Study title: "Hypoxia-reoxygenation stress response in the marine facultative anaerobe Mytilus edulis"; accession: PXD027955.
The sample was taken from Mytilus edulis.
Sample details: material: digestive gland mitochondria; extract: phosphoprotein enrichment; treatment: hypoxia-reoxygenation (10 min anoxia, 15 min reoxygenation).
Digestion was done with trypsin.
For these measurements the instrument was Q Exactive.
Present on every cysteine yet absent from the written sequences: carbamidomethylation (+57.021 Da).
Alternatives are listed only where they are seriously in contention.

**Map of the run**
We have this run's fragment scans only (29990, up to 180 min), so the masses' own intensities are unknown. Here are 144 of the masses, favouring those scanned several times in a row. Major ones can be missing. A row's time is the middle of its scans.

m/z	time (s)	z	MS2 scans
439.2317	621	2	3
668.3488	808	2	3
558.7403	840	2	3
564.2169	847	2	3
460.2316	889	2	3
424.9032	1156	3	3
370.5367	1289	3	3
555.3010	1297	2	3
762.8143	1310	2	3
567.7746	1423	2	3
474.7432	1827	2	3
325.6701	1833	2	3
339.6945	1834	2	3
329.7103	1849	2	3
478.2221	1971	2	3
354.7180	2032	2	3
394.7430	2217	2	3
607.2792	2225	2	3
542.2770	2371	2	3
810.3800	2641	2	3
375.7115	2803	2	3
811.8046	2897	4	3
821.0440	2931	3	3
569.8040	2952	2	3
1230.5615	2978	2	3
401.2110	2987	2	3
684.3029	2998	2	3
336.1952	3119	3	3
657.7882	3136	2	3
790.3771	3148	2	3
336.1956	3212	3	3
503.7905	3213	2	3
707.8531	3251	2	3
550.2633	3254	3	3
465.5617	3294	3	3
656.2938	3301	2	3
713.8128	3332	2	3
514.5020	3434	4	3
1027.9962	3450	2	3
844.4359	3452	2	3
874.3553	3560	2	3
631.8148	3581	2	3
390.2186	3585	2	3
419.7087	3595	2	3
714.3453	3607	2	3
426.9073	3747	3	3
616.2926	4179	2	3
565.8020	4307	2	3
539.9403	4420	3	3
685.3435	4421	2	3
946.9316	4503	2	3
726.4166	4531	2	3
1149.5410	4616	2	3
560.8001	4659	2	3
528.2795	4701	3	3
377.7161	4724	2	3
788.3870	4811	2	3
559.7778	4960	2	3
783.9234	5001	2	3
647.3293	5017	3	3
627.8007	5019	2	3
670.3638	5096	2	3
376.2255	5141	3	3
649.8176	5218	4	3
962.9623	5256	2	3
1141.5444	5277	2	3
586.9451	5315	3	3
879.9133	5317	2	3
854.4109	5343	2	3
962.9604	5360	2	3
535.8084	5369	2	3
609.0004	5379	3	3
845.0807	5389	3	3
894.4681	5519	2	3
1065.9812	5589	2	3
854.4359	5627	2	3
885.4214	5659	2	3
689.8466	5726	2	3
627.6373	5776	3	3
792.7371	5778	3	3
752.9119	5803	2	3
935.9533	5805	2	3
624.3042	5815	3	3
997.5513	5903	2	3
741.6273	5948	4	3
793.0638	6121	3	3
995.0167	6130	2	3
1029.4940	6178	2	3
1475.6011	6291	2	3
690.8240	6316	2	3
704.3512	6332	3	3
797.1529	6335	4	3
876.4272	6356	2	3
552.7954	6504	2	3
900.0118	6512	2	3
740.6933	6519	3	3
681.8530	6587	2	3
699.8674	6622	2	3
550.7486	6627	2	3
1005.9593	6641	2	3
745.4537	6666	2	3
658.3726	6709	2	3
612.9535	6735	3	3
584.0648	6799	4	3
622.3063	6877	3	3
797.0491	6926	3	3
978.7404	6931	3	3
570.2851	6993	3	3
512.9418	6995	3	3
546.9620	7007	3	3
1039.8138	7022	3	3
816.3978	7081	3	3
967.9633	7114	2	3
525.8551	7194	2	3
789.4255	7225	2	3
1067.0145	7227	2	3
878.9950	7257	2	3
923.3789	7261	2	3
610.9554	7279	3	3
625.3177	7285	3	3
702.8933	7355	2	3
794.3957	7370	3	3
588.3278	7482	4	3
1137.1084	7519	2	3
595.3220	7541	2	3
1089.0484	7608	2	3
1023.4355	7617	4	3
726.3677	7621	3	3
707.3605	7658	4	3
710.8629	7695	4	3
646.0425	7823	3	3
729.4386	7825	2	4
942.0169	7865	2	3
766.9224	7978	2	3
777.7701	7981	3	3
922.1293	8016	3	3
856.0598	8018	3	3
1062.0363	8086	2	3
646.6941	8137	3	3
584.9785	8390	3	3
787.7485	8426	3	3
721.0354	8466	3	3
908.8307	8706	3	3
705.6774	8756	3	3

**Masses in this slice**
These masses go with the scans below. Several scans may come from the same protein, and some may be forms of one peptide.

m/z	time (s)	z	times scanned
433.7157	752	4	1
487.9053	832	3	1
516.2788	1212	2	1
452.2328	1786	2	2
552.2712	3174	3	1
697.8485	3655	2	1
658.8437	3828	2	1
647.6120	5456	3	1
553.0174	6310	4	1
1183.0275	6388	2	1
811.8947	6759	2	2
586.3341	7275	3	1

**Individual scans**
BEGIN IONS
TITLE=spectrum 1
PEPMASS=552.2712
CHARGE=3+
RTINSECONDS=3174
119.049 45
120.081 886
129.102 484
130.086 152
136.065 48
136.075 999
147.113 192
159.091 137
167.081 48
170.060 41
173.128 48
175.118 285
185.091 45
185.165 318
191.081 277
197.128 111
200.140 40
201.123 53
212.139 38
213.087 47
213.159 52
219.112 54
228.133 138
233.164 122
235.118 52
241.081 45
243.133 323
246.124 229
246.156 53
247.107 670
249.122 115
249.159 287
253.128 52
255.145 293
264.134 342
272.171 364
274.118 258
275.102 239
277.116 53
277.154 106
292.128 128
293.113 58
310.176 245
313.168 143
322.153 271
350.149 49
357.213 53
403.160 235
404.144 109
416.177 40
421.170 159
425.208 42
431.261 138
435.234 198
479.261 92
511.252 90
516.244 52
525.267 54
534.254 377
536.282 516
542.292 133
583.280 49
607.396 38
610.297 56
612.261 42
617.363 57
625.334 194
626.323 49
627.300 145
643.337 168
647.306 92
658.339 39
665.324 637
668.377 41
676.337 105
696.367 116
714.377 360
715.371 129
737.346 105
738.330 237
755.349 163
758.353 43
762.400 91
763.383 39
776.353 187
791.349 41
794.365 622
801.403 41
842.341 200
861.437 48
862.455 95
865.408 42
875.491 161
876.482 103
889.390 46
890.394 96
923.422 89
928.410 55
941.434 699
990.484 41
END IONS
Annotated peaks: Imm-F = 120.081, Imm-Y = 136.075, y1+ = 175.118, internal-AF = 219.112, internal-FE-CO = 249.122, y2-NH3+ = 255.145, y2+ = 272.171, internal-FE = 277.116, b6-H2O++ = 313.168, b3+ = 357.213, internal-EGQT = 416.177, y3+ = 435.234, b5-NH3+ = 525.267, y4+ = 536.282, b5+ = 542.292, b6-H2O+ = 625.334, b6+ = 643.337, y5+ = 665.324, b7-H2O+ = 696.367, b7+ = 714.377, y13-NH3++ = 755.349, y6-H2O+ = 776.353, y6+ = 794.365, b8+ = 861.437, y7-H2O+ = 923.422, y7+ = 941.434, b9+ = 990.484
Candidate: KVEGQTAFEETYPR, high, 90%
Source protein: Protein SSUH2 homolog (MEDL_7578, A0A8S3QBH7)

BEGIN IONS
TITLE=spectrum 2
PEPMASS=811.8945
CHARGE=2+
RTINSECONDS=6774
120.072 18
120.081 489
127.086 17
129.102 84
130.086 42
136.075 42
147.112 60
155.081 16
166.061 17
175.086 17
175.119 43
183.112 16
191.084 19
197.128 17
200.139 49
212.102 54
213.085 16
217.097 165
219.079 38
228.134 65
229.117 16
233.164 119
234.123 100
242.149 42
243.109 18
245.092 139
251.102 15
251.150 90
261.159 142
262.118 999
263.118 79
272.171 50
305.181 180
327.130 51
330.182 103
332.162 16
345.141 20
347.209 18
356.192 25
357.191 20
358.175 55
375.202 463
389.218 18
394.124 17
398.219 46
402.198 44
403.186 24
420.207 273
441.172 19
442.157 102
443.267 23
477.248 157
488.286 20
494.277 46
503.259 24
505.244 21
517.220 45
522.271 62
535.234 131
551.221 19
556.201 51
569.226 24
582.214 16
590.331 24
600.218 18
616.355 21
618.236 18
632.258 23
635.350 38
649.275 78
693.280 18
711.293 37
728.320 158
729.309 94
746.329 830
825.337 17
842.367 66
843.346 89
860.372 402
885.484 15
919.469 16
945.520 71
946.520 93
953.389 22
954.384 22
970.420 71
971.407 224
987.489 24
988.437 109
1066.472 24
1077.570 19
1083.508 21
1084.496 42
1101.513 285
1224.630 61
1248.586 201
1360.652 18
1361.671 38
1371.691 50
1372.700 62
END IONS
Annotated peaks: Imm-F = 120.081, y1-H2O+ = 129.102, y1-NH3+ = 130.086, y1+ = 147.112, internal-NL-CO = 200.139, internal-NP = 212.102, internal-NL = 228.134, internal-LF-CO = 233.164, a2+ = 234.123, internal-LQ = 242.149, internal-QN = 243.109, b2-NH3+ = 245.092, internal-LF = 261.159, b2+ = 262.118, y3+ = 305.181, internal-PND = 327.130, a3+ = 347.209, internal-LQN = 356.192, b3-H2O+ = 357.191, b3-NH3+ = 358.175, b3+ = 375.202, internal-FLQ = 389.218, y4-H2O+ = 402.198, y4+ = 420.207, internal-NPND = 441.172, internal-PNDN[+0.9840] = 442.157, internal-NLFL = 488.286, a4+ = 494.277, internal-FLQN = 503.259, b4-NH3+ = 505.244, y5-H2O+ = 517.220, b4+ = 522.271, y5+ = 535.234, b5+ = 635.350, y6+ = 649.275, y7-H2O+ = 728.320, y7-NH3+ = 729.309, y7+ = 746.329, y8-H2O+ = 842.367, y8-NH3+ = 843.346, y8+ = 860.372, y9-H2O+ = 970.420, y9-NH3+ = 971.407, y9+ = 988.437, y10-H2O+ = 1083.508, y10-NH3+ = 1084.496, y10+ = 1101.513, y11+ = 1248.586, y12+ = 1361.671
Candidate: FNLFLQNPNDN[+0.9840]GTK, very high, 99%
Source protein: CLIC2 (MEDL_67841, A0A8S3VMX2)

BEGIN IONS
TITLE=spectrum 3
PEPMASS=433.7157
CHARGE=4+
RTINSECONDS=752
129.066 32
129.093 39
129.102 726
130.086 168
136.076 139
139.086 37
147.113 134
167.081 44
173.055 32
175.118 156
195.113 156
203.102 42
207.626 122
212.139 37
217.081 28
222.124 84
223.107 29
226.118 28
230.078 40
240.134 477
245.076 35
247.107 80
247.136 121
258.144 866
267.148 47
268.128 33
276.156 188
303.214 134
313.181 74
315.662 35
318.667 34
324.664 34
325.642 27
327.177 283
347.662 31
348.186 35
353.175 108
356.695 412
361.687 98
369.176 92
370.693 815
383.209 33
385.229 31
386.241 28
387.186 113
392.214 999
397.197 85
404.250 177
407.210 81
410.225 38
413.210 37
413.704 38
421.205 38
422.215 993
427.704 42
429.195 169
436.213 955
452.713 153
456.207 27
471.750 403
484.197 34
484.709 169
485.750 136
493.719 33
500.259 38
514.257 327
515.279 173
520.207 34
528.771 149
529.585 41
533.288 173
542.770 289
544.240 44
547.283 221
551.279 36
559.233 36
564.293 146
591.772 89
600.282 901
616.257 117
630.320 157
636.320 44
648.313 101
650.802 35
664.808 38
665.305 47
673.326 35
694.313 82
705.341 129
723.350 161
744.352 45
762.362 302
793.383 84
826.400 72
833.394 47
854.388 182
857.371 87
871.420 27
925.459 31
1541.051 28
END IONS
Annotated peaks: y1-H2O+ = 129.102, y1-NH3+ = 130.086, y1+ = 147.113, internal-GD = 173.055, internal-ES = 217.081, internal-GGD = 230.078, internal-DE = 245.076, y2-H2O+ = 258.144, y4++ = 267.148, y2+ = 276.156, y5-H2O++ = 315.662, b5-NH3++ = 318.667, y5++ = 324.664, b5++ = 327.177, y6++ = 353.175, b6-H2O++ = 361.687, internal-EKE-H2O = 369.176, b6++ = 370.693, y3-H2O+ = 386.241, internal-EKE = 387.186, y3+ = 404.250, b3-NH3+ = 410.225, y8-H2O++ = 422.215, b7-NH3++ = 427.704, b7++ = 436.213, b8++ = 485.750, b9++ = 514.257, y4-H2O+ = 515.279, y4+ = 533.288, b10++ = 542.770, internal-PESMV = 544.240, b11-NH3++ = 591.772, b11++ = 600.282, b5-NH3+ = 636.320, y5+ = 648.313, b12++ = 664.808, b12++ isotope = 665.305, y6+ = 705.341, b6-NH3+ = 723.350, y7-H2O+ = 744.352, y7+ = 762.362, b14++ = 793.383, b7-NH3+ = 854.388, b7+ = 871.420
Candidate: NRRPESMVGGDEKEK, very high, 99%
Source protein: SEPT2 (MEDL_3135, A0A8S3PX86)

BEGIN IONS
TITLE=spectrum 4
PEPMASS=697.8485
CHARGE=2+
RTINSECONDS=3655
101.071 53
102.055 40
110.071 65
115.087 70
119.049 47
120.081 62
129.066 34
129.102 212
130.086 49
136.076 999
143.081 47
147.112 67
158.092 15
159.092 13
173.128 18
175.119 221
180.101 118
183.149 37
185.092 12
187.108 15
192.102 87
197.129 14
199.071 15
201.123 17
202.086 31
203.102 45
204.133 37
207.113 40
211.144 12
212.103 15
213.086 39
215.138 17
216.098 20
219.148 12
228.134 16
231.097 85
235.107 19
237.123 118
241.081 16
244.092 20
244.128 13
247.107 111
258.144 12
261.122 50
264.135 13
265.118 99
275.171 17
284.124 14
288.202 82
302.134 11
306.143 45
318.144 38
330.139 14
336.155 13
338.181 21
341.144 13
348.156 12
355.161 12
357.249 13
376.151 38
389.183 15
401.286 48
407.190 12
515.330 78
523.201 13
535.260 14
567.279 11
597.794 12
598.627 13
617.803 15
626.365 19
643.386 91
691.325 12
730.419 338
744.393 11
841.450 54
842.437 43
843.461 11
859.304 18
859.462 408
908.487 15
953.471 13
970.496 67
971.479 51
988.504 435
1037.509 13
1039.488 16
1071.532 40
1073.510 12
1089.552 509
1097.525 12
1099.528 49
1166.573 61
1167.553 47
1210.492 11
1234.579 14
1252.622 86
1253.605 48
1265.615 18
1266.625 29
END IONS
Annotated peaks: Imm-Q = 101.071, Imm-E = 102.055, a2+ = 115.087, Imm-Y = 136.076, b2+ = 143.081, y1-NH3+ = 158.092, y1+ = 175.119, internal-TE-CO = 203.102, internal-AY-CO = 207.113, internal-TE-H2O = 213.086, internal-SQ = 216.098, internal-NL = 228.134, internal-TE = 231.097, internal-AY = 235.107, internal-YT-CO = 237.123, internal-YT-H2O = 247.107, internal-YT = 265.118, y2+ = 288.202, b3+ = 306.143, internal-AYT-H2O = 318.144, internal-SQN = 330.139, internal-AYT = 336.155, b4-H2O+ = 389.183, y3+ = 401.286, b4+ = 407.190, y4+ = 515.330, internal-YTEE = 523.201, y10-H2O++ = 617.803, y5-NH3+ = 626.365, y5+ = 643.386, y6+ = 730.419, y7-H2O+ = 841.450, y7-NH3+ = 842.437, y7+ = 859.462, y8-H2O+ = 970.496, y8-NH3+ = 971.479, y8+ = 988.504, y9-H2O+ = 1071.532, y9+ = 1089.552, y10+ = 1252.622
Candidate: AAYTEESQNLIR, very high, 99%
Source protein: EGF-like domain-containing protein (MEDL_4145, A0A8S3Q3K2)

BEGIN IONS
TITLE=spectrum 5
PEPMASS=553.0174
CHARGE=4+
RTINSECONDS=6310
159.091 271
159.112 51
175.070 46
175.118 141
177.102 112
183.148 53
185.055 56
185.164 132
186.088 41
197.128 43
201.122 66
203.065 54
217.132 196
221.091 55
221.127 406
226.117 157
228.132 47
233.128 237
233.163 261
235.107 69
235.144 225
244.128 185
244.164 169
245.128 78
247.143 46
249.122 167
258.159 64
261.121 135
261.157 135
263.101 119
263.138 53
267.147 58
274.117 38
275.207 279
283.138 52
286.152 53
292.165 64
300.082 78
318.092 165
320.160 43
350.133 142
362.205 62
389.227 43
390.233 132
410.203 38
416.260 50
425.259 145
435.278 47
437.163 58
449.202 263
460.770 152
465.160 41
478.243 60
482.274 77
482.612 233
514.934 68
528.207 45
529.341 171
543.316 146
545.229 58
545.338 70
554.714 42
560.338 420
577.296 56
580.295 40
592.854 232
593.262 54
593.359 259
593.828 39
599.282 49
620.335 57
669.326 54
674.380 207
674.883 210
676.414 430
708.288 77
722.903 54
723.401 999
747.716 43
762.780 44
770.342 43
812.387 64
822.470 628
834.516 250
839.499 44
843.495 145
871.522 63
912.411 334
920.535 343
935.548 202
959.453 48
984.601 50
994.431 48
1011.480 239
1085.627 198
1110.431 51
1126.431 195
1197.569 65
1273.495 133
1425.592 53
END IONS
Annotated peaks: Imm-W = 159.091, y2+ = 275.207, b2+ = 292.165, internal-DSD-H2O = 300.082, internal-DSD = 318.092, internal-VYG = 320.160, internal-SDF = 350.133, y6++ = 362.205, y3+ = 390.233, internal-YGLD = 449.202, internal-DSDF = 465.160, b3+ = 478.243, y5-NH3+ = 543.316, b9-H2O++ = 554.714, y5+ = 560.338, b4+ = 593.262, b5+ = 708.288, y6+ = 723.401, y7+ = 822.470, y8+ = 935.548, b9+ = 1126.431, b10+ = 1273.495
Candidate: YKWDDTDSDFIVYGLDKK selected as M+1, very high, 99%
Source protein: Protein SSUH2 homolog (MEDL_7578, A0A8S3QBH7)

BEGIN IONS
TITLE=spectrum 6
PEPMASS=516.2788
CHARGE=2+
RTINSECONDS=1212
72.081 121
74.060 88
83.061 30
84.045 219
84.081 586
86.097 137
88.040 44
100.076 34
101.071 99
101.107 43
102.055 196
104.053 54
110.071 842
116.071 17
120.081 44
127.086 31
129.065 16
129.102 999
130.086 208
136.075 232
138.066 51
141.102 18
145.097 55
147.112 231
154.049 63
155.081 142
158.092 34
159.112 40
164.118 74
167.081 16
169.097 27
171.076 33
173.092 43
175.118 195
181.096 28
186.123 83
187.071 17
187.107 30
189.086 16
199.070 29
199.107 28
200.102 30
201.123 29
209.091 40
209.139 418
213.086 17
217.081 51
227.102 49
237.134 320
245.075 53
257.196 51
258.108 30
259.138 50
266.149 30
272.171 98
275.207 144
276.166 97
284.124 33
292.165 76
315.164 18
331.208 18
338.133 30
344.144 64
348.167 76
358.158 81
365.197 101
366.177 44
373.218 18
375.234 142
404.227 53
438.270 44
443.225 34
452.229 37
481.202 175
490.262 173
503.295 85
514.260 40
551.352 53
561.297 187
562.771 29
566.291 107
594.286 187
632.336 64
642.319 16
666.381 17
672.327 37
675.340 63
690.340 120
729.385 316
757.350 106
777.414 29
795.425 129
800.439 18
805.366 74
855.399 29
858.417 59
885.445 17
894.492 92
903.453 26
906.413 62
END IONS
Annotated peaks: Imm-V = 72.081, Imm-E-H2O = 84.045, Imm-K-NH3 = 84.081, Imm-L/I = 86.097, Imm-D = 88.040, Imm-K = 101.107, Imm-E = 102.055, Imm-H = 110.071, y1-H2O+ = 129.102, y1-NH3+ = 130.086, Imm-Y = 136.075, y1+ = 147.112, a2+ = 209.139, b2+ = 237.134, y2-H2O+ = 257.196, y2+ = 275.207, internal-VED = 344.144, b3-H2O+ = 348.167, internal-EDL = 358.158, b3+ = 366.177, y3+ = 438.270, b7++ = 443.225, b4+ = 481.202, y4+ = 551.352, a5+ = 566.291, b5+ = 594.286, y5+ = 666.381, b6+ = 757.350, y6-H2O+ = 777.414, y6+ = 795.425, b7+ = 885.445, y7+ = 894.492
Candidate: HVEDLYKK, very high, 99%
Source protein: CLIC2 (MEDL_67841, A0A8S3VMX2)

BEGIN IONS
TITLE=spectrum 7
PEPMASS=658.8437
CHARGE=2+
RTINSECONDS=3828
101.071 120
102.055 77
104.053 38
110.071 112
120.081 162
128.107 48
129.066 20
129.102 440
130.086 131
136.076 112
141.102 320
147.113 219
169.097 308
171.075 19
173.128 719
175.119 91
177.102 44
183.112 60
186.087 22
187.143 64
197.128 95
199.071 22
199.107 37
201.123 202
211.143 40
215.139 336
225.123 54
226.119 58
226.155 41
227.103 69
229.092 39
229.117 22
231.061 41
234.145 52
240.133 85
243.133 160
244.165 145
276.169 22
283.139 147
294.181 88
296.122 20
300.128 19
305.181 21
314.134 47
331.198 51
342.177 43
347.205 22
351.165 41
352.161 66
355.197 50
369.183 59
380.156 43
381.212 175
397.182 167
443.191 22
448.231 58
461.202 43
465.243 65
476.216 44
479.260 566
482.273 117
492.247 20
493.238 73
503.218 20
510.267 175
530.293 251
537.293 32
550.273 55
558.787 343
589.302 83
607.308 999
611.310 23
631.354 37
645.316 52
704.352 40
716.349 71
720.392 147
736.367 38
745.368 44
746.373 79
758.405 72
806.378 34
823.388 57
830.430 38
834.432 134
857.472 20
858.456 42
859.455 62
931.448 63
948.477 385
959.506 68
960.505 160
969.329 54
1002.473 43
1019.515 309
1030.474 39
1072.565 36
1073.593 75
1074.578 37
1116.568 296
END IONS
Annotated peaks: Imm-E = 102.055, Imm-F = 120.081, y1-H2O+ = 129.102, y1-NH3+ = 130.086, internal-PA-CO = 141.102, y1+ = 147.113, internal-PA = 169.097, a2+ = 173.128, b2-H2O+ = 183.112, internal-AN = 186.087, internal-VP = 197.128, internal-PE-CO = 199.107, b2+ = 201.123, internal-LP = 211.143, internal-PE = 227.103, internal-NN = 229.092, y2-H2O+ = 276.169, internal-PAN = 283.139, y2+ = 294.181, internal-PES-H2O = 296.122, internal-ANN = 300.128, internal-PES = 314.134, internal-NNL = 342.177, y3+ = 381.212, internal-PANN = 397.182, internal-PESF = 461.202, b5-H2O+ = 465.243, y4-H2O+ = 492.247, internal-PANNL = 510.267, y10-NH3++ = 550.273, y10++ = 558.787, y5-H2O+ = 589.302, y5+ = 607.308, y6+ = 720.392, y7+ = 834.432, y8-NH3+ = 931.448, y8+ = 948.477, y9+ = 1019.515, y10+ = 1116.568
Candidate: TVPANNLPESFK, very high, 99%
Source protein: CLIC2 (MEDL_67841, A0A8S3VMX2)

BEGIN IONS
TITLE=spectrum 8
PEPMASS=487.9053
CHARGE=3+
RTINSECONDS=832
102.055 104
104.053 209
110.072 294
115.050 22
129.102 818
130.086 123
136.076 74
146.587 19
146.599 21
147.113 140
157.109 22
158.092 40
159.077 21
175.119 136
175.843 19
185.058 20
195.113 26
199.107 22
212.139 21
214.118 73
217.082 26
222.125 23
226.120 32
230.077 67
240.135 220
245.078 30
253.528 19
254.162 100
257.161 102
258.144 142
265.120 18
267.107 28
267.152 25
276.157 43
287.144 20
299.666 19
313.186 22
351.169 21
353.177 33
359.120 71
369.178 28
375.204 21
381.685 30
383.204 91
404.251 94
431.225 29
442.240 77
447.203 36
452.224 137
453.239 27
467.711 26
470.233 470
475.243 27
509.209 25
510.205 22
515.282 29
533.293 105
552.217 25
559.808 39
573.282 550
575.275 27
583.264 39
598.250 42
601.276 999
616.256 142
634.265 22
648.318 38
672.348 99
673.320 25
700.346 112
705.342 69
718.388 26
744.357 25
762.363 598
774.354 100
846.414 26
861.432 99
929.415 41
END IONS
Compared with scan 3, this peptide measures about 270.14 Da lighter. Recurring here: that scan's y2+, y3+, y4+, y4++, y5+, y6+, y6++ and y7+. Shifted by that mass: that scan's b7+ to 601.276 (b5+ here).
Annotated peaks: Imm-E = 102.055, Imm-M = 104.053, internal-GG = 115.050, y1-H2O+ = 129.102, y1-NH3+ = 130.086, y1+ = 147.113, internal-VGG = 214.118, internal-ES = 217.082, internal-GGD = 230.077, internal-DE = 245.078, b2+ = 254.162, y2-H2O+ = 258.144, y4++ = 267.152, y2+ = 276.157, y6++ = 353.177, internal-GGDE = 359.120, y7++ = 381.685, b3+ = 383.204, y3+ = 404.251, a4+ = 442.240, b4-H2O+ = 452.224, b4+ = 470.233, y4-H2O+ = 515.282, y4+ = 533.293, a5+ = 573.282, b5-H2O+ = 583.264, b5+ = 601.276, y5+ = 648.318, a6+ = 672.348, b6+ = 700.346, y6+ = 705.342, y7-H2O+ = 744.357, y7+ = 762.363, y8+ = 861.432, b9+ = 929.415
Candidate: RPESMVGGDEKEK, very high, 99%
Source protein: SEPT2 (MEDL_3135, A0A8S3PX86)

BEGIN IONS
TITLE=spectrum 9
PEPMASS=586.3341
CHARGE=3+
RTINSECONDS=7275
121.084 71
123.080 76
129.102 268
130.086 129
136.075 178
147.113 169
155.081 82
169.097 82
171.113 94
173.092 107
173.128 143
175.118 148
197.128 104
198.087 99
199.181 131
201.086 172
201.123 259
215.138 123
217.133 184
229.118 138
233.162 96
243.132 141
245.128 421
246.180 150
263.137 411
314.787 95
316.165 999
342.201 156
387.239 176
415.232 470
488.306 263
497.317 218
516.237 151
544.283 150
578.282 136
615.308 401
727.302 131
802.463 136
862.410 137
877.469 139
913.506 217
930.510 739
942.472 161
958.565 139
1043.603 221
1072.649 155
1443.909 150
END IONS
Annotated peaks: y1-H2O+ = 129.102, y1-NH3+ = 130.086, y1+ = 147.113, a2+ = 173.092, b2+ = 201.086, y2+ = 246.180, internal-PFA = 316.165, internal-VIE = 342.201, internal-AVPF = 415.232, y4+ = 488.306, b6+ = 615.308, y7+ = 802.463, y9-NH3+ = 913.506, y9+ = 930.510, y10+ = 1043.603
Candidate: EAVPFAVIGANTVIEVK, very high, 99%
Source protein: SEPT2 (MEDL_3135, A0A8S3PX86)

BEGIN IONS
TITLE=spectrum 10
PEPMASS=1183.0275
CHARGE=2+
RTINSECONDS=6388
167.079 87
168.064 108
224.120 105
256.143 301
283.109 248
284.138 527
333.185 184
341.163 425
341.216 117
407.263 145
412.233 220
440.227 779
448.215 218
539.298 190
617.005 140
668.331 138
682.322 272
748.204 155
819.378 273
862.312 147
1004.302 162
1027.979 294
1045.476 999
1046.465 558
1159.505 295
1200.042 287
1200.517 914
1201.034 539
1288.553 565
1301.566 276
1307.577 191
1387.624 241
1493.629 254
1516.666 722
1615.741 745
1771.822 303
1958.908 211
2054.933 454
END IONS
Annotated peaks: internal-PW-CO = 256.143, a2+ = 283.109, internal-PW = 284.138, y3+ = 407.263, internal-PWGV = 440.227, internal-PWGVV = 539.298, y5+ = 682.322, y6+ = 819.378, y17++ = 1027.979, y8+ = 1045.476, y9+ = 1159.505, y10+ = 1288.553, y11+ = 1387.624, y12+ = 1516.666, y13+ = 1615.741, y15+ = 1771.822, y17+ = 2054.933
Candidate: M[+15.9949]YPWGVVEVENPEHCDFIK, high, 90%
Source protein: SEPT2 (MEDL_3135, A0A8S3PX86)

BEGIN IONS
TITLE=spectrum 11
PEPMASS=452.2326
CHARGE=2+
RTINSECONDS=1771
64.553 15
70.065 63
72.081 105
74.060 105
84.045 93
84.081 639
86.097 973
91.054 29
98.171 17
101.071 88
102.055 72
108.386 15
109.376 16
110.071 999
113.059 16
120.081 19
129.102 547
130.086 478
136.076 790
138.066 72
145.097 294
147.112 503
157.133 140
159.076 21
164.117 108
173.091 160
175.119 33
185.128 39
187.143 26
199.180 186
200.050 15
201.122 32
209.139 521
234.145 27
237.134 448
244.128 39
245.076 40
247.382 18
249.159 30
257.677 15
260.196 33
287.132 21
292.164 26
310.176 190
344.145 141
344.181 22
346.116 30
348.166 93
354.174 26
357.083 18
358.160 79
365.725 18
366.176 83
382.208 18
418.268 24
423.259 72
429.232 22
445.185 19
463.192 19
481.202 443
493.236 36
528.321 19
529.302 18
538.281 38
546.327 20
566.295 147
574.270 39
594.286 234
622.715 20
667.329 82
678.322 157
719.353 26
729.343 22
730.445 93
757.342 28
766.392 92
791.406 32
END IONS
Against scan 6, this peptide measures about 128.09 Da lighter. Shared peaks include scan 6's b2+, b3+, b4+, b5+, b6+ and y1+. Shifted by that mass: that scan's y3+ to 310.176 (y2+ here), y4+ to 423.259 (y3+ here), y5+ to 538.281 (y4+ here), y6+ to 667.329 (y5+ here), y7+ to 766.392 (y6+ here).
Annotated peaks: Imm-V = 72.081, Imm-E-H2O = 84.045, Imm-K-NH3 = 84.081, Imm-L/I = 86.097, Imm-E = 102.055, Imm-H = 110.071, y1-H2O+ = 129.102, y1-NH3+ = 130.086, Imm-Y = 136.076, y1+ = 147.112, a2+ = 209.139, b2+ = 237.134, internal-ED = 245.076, y2-H2O+ = 292.164, y2+ = 310.176, internal-VED = 344.145, b3-H2O+ = 348.166, internal-EDL = 358.160, b3+ = 366.176, y3+ = 423.259, b4-H2O+ = 463.192, b4+ = 481.202, y4+ = 538.281, a5+ = 566.295, b5+ = 594.286, y5+ = 667.329, b6+ = 757.342, y6+ = 766.392
Candidate: HVEDLYK, very high, 99%
Source protein: CLIC2 (MEDL_67841, A0A8S3VMX2)

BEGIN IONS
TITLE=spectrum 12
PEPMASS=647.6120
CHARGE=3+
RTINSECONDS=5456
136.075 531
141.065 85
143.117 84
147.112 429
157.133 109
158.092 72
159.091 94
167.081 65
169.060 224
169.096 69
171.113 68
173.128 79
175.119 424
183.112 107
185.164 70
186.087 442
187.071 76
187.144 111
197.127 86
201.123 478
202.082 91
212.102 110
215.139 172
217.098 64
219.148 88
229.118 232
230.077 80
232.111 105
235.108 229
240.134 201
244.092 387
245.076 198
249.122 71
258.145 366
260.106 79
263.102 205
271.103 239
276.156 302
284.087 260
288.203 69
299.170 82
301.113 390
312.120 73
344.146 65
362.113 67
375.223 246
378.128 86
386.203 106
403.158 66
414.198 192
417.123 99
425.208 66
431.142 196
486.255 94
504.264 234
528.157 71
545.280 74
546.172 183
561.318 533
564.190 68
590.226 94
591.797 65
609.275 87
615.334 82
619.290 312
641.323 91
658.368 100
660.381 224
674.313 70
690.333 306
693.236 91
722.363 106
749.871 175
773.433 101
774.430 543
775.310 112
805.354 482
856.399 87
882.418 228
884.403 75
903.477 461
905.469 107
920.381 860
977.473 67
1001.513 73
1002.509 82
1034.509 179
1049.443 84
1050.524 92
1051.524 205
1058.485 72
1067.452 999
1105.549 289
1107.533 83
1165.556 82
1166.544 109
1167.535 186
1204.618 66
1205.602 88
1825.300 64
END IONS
Annotated peaks: y1+ = 147.112, a2+ = 158.092, b2-NH3+ = 169.060, b2+ = 186.087, y2-H2O+ = 258.145, y2+ = 276.156, b3-NH3+ = 284.087, b3+ = 301.113, internal-DEV = 344.146, internal-SNC = 362.113, y3+ = 375.223, internal-FDD = 378.128, a4+ = 386.203, b4+ = 414.198, internal-DDAD = 417.123, internal-DADE = 431.142, y4-H2O+ = 486.255, y4+ = 504.264, y5+ = 619.290, y6+ = 690.333, b7+ = 775.310, y7+ = 805.354, y8+ = 920.381, y9-H2O+ = 1049.443, y9+ = 1067.452
Candidate: GQDISNCVFDDADEVEK, very high, 99%
Source protein: CLIC2 (MEDL_67841, A0A8S3VMX2)

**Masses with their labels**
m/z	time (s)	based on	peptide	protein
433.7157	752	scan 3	NRRPESMVGGDEKEK	SEPT2 (A0A8S3PX86)
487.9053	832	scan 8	RPESMVGGDEKEK	SEPT2 (A0A8S3PX86)
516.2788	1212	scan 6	HVEDLYKK	CLIC2 (A0A8S3VMX2)
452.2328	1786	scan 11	HVEDLYK	CLIC2 (A0A8S3VMX2)
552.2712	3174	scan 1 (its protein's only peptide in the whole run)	KVEGQTAFEETYPR	Protein SSUH2 homolog (A0A8S3QBH7) (rests on one peptide)
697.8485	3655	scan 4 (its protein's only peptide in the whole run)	AAYTEESQNLIR	EGF-like domain-containing protein (A0A8S3Q3K2) (rests on one peptide)
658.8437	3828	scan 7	TVPANNLPESFK	CLIC2 (A0A8S3VMX2)
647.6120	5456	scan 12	GQDISNCVFDDADEVEK	CLIC2 (A0A8S3VMX2)
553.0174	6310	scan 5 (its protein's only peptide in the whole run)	YKWDDTDSDFIVYGLDKK selected as M+1	Protein SSUH2 homolog (A0A8S3QBH7) (rests on one peptide)
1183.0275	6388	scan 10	M[+15.9949]YPWGVVEVENPEHCDFIK	SEPT2 (A0A8S3PX86)
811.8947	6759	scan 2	FNLFLQNPNDN[+0.9840]GTK	CLIC2 (A0A8S3VMX2)
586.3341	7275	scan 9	EAVPFAVIGANTVIEVK	SEPT2 (A0A8S3PX86)

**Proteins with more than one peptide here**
- Scans 1 and 5: 2 peptides of Protein SSUH2 homolog (MEDL_7578, A0A8S3QBH7). These scans cover residues 272-285 and 332-349 of its 366 residues.
- Scans 2, 6, 7, 11 and 12: 5 peptides of CLIC2 (MEDL_67841, A0A8S3VMX2). These scans cover residues 60-71, 92-108 and 133-154 of its 278 residues.
- Scans 3, 8, 9 and 10: 4 peptides of SEPT2 (MEDL_3135, A0A8S3PX86). These scans cover residues 492-508, 516-534 and 553-567 of its 684 residues.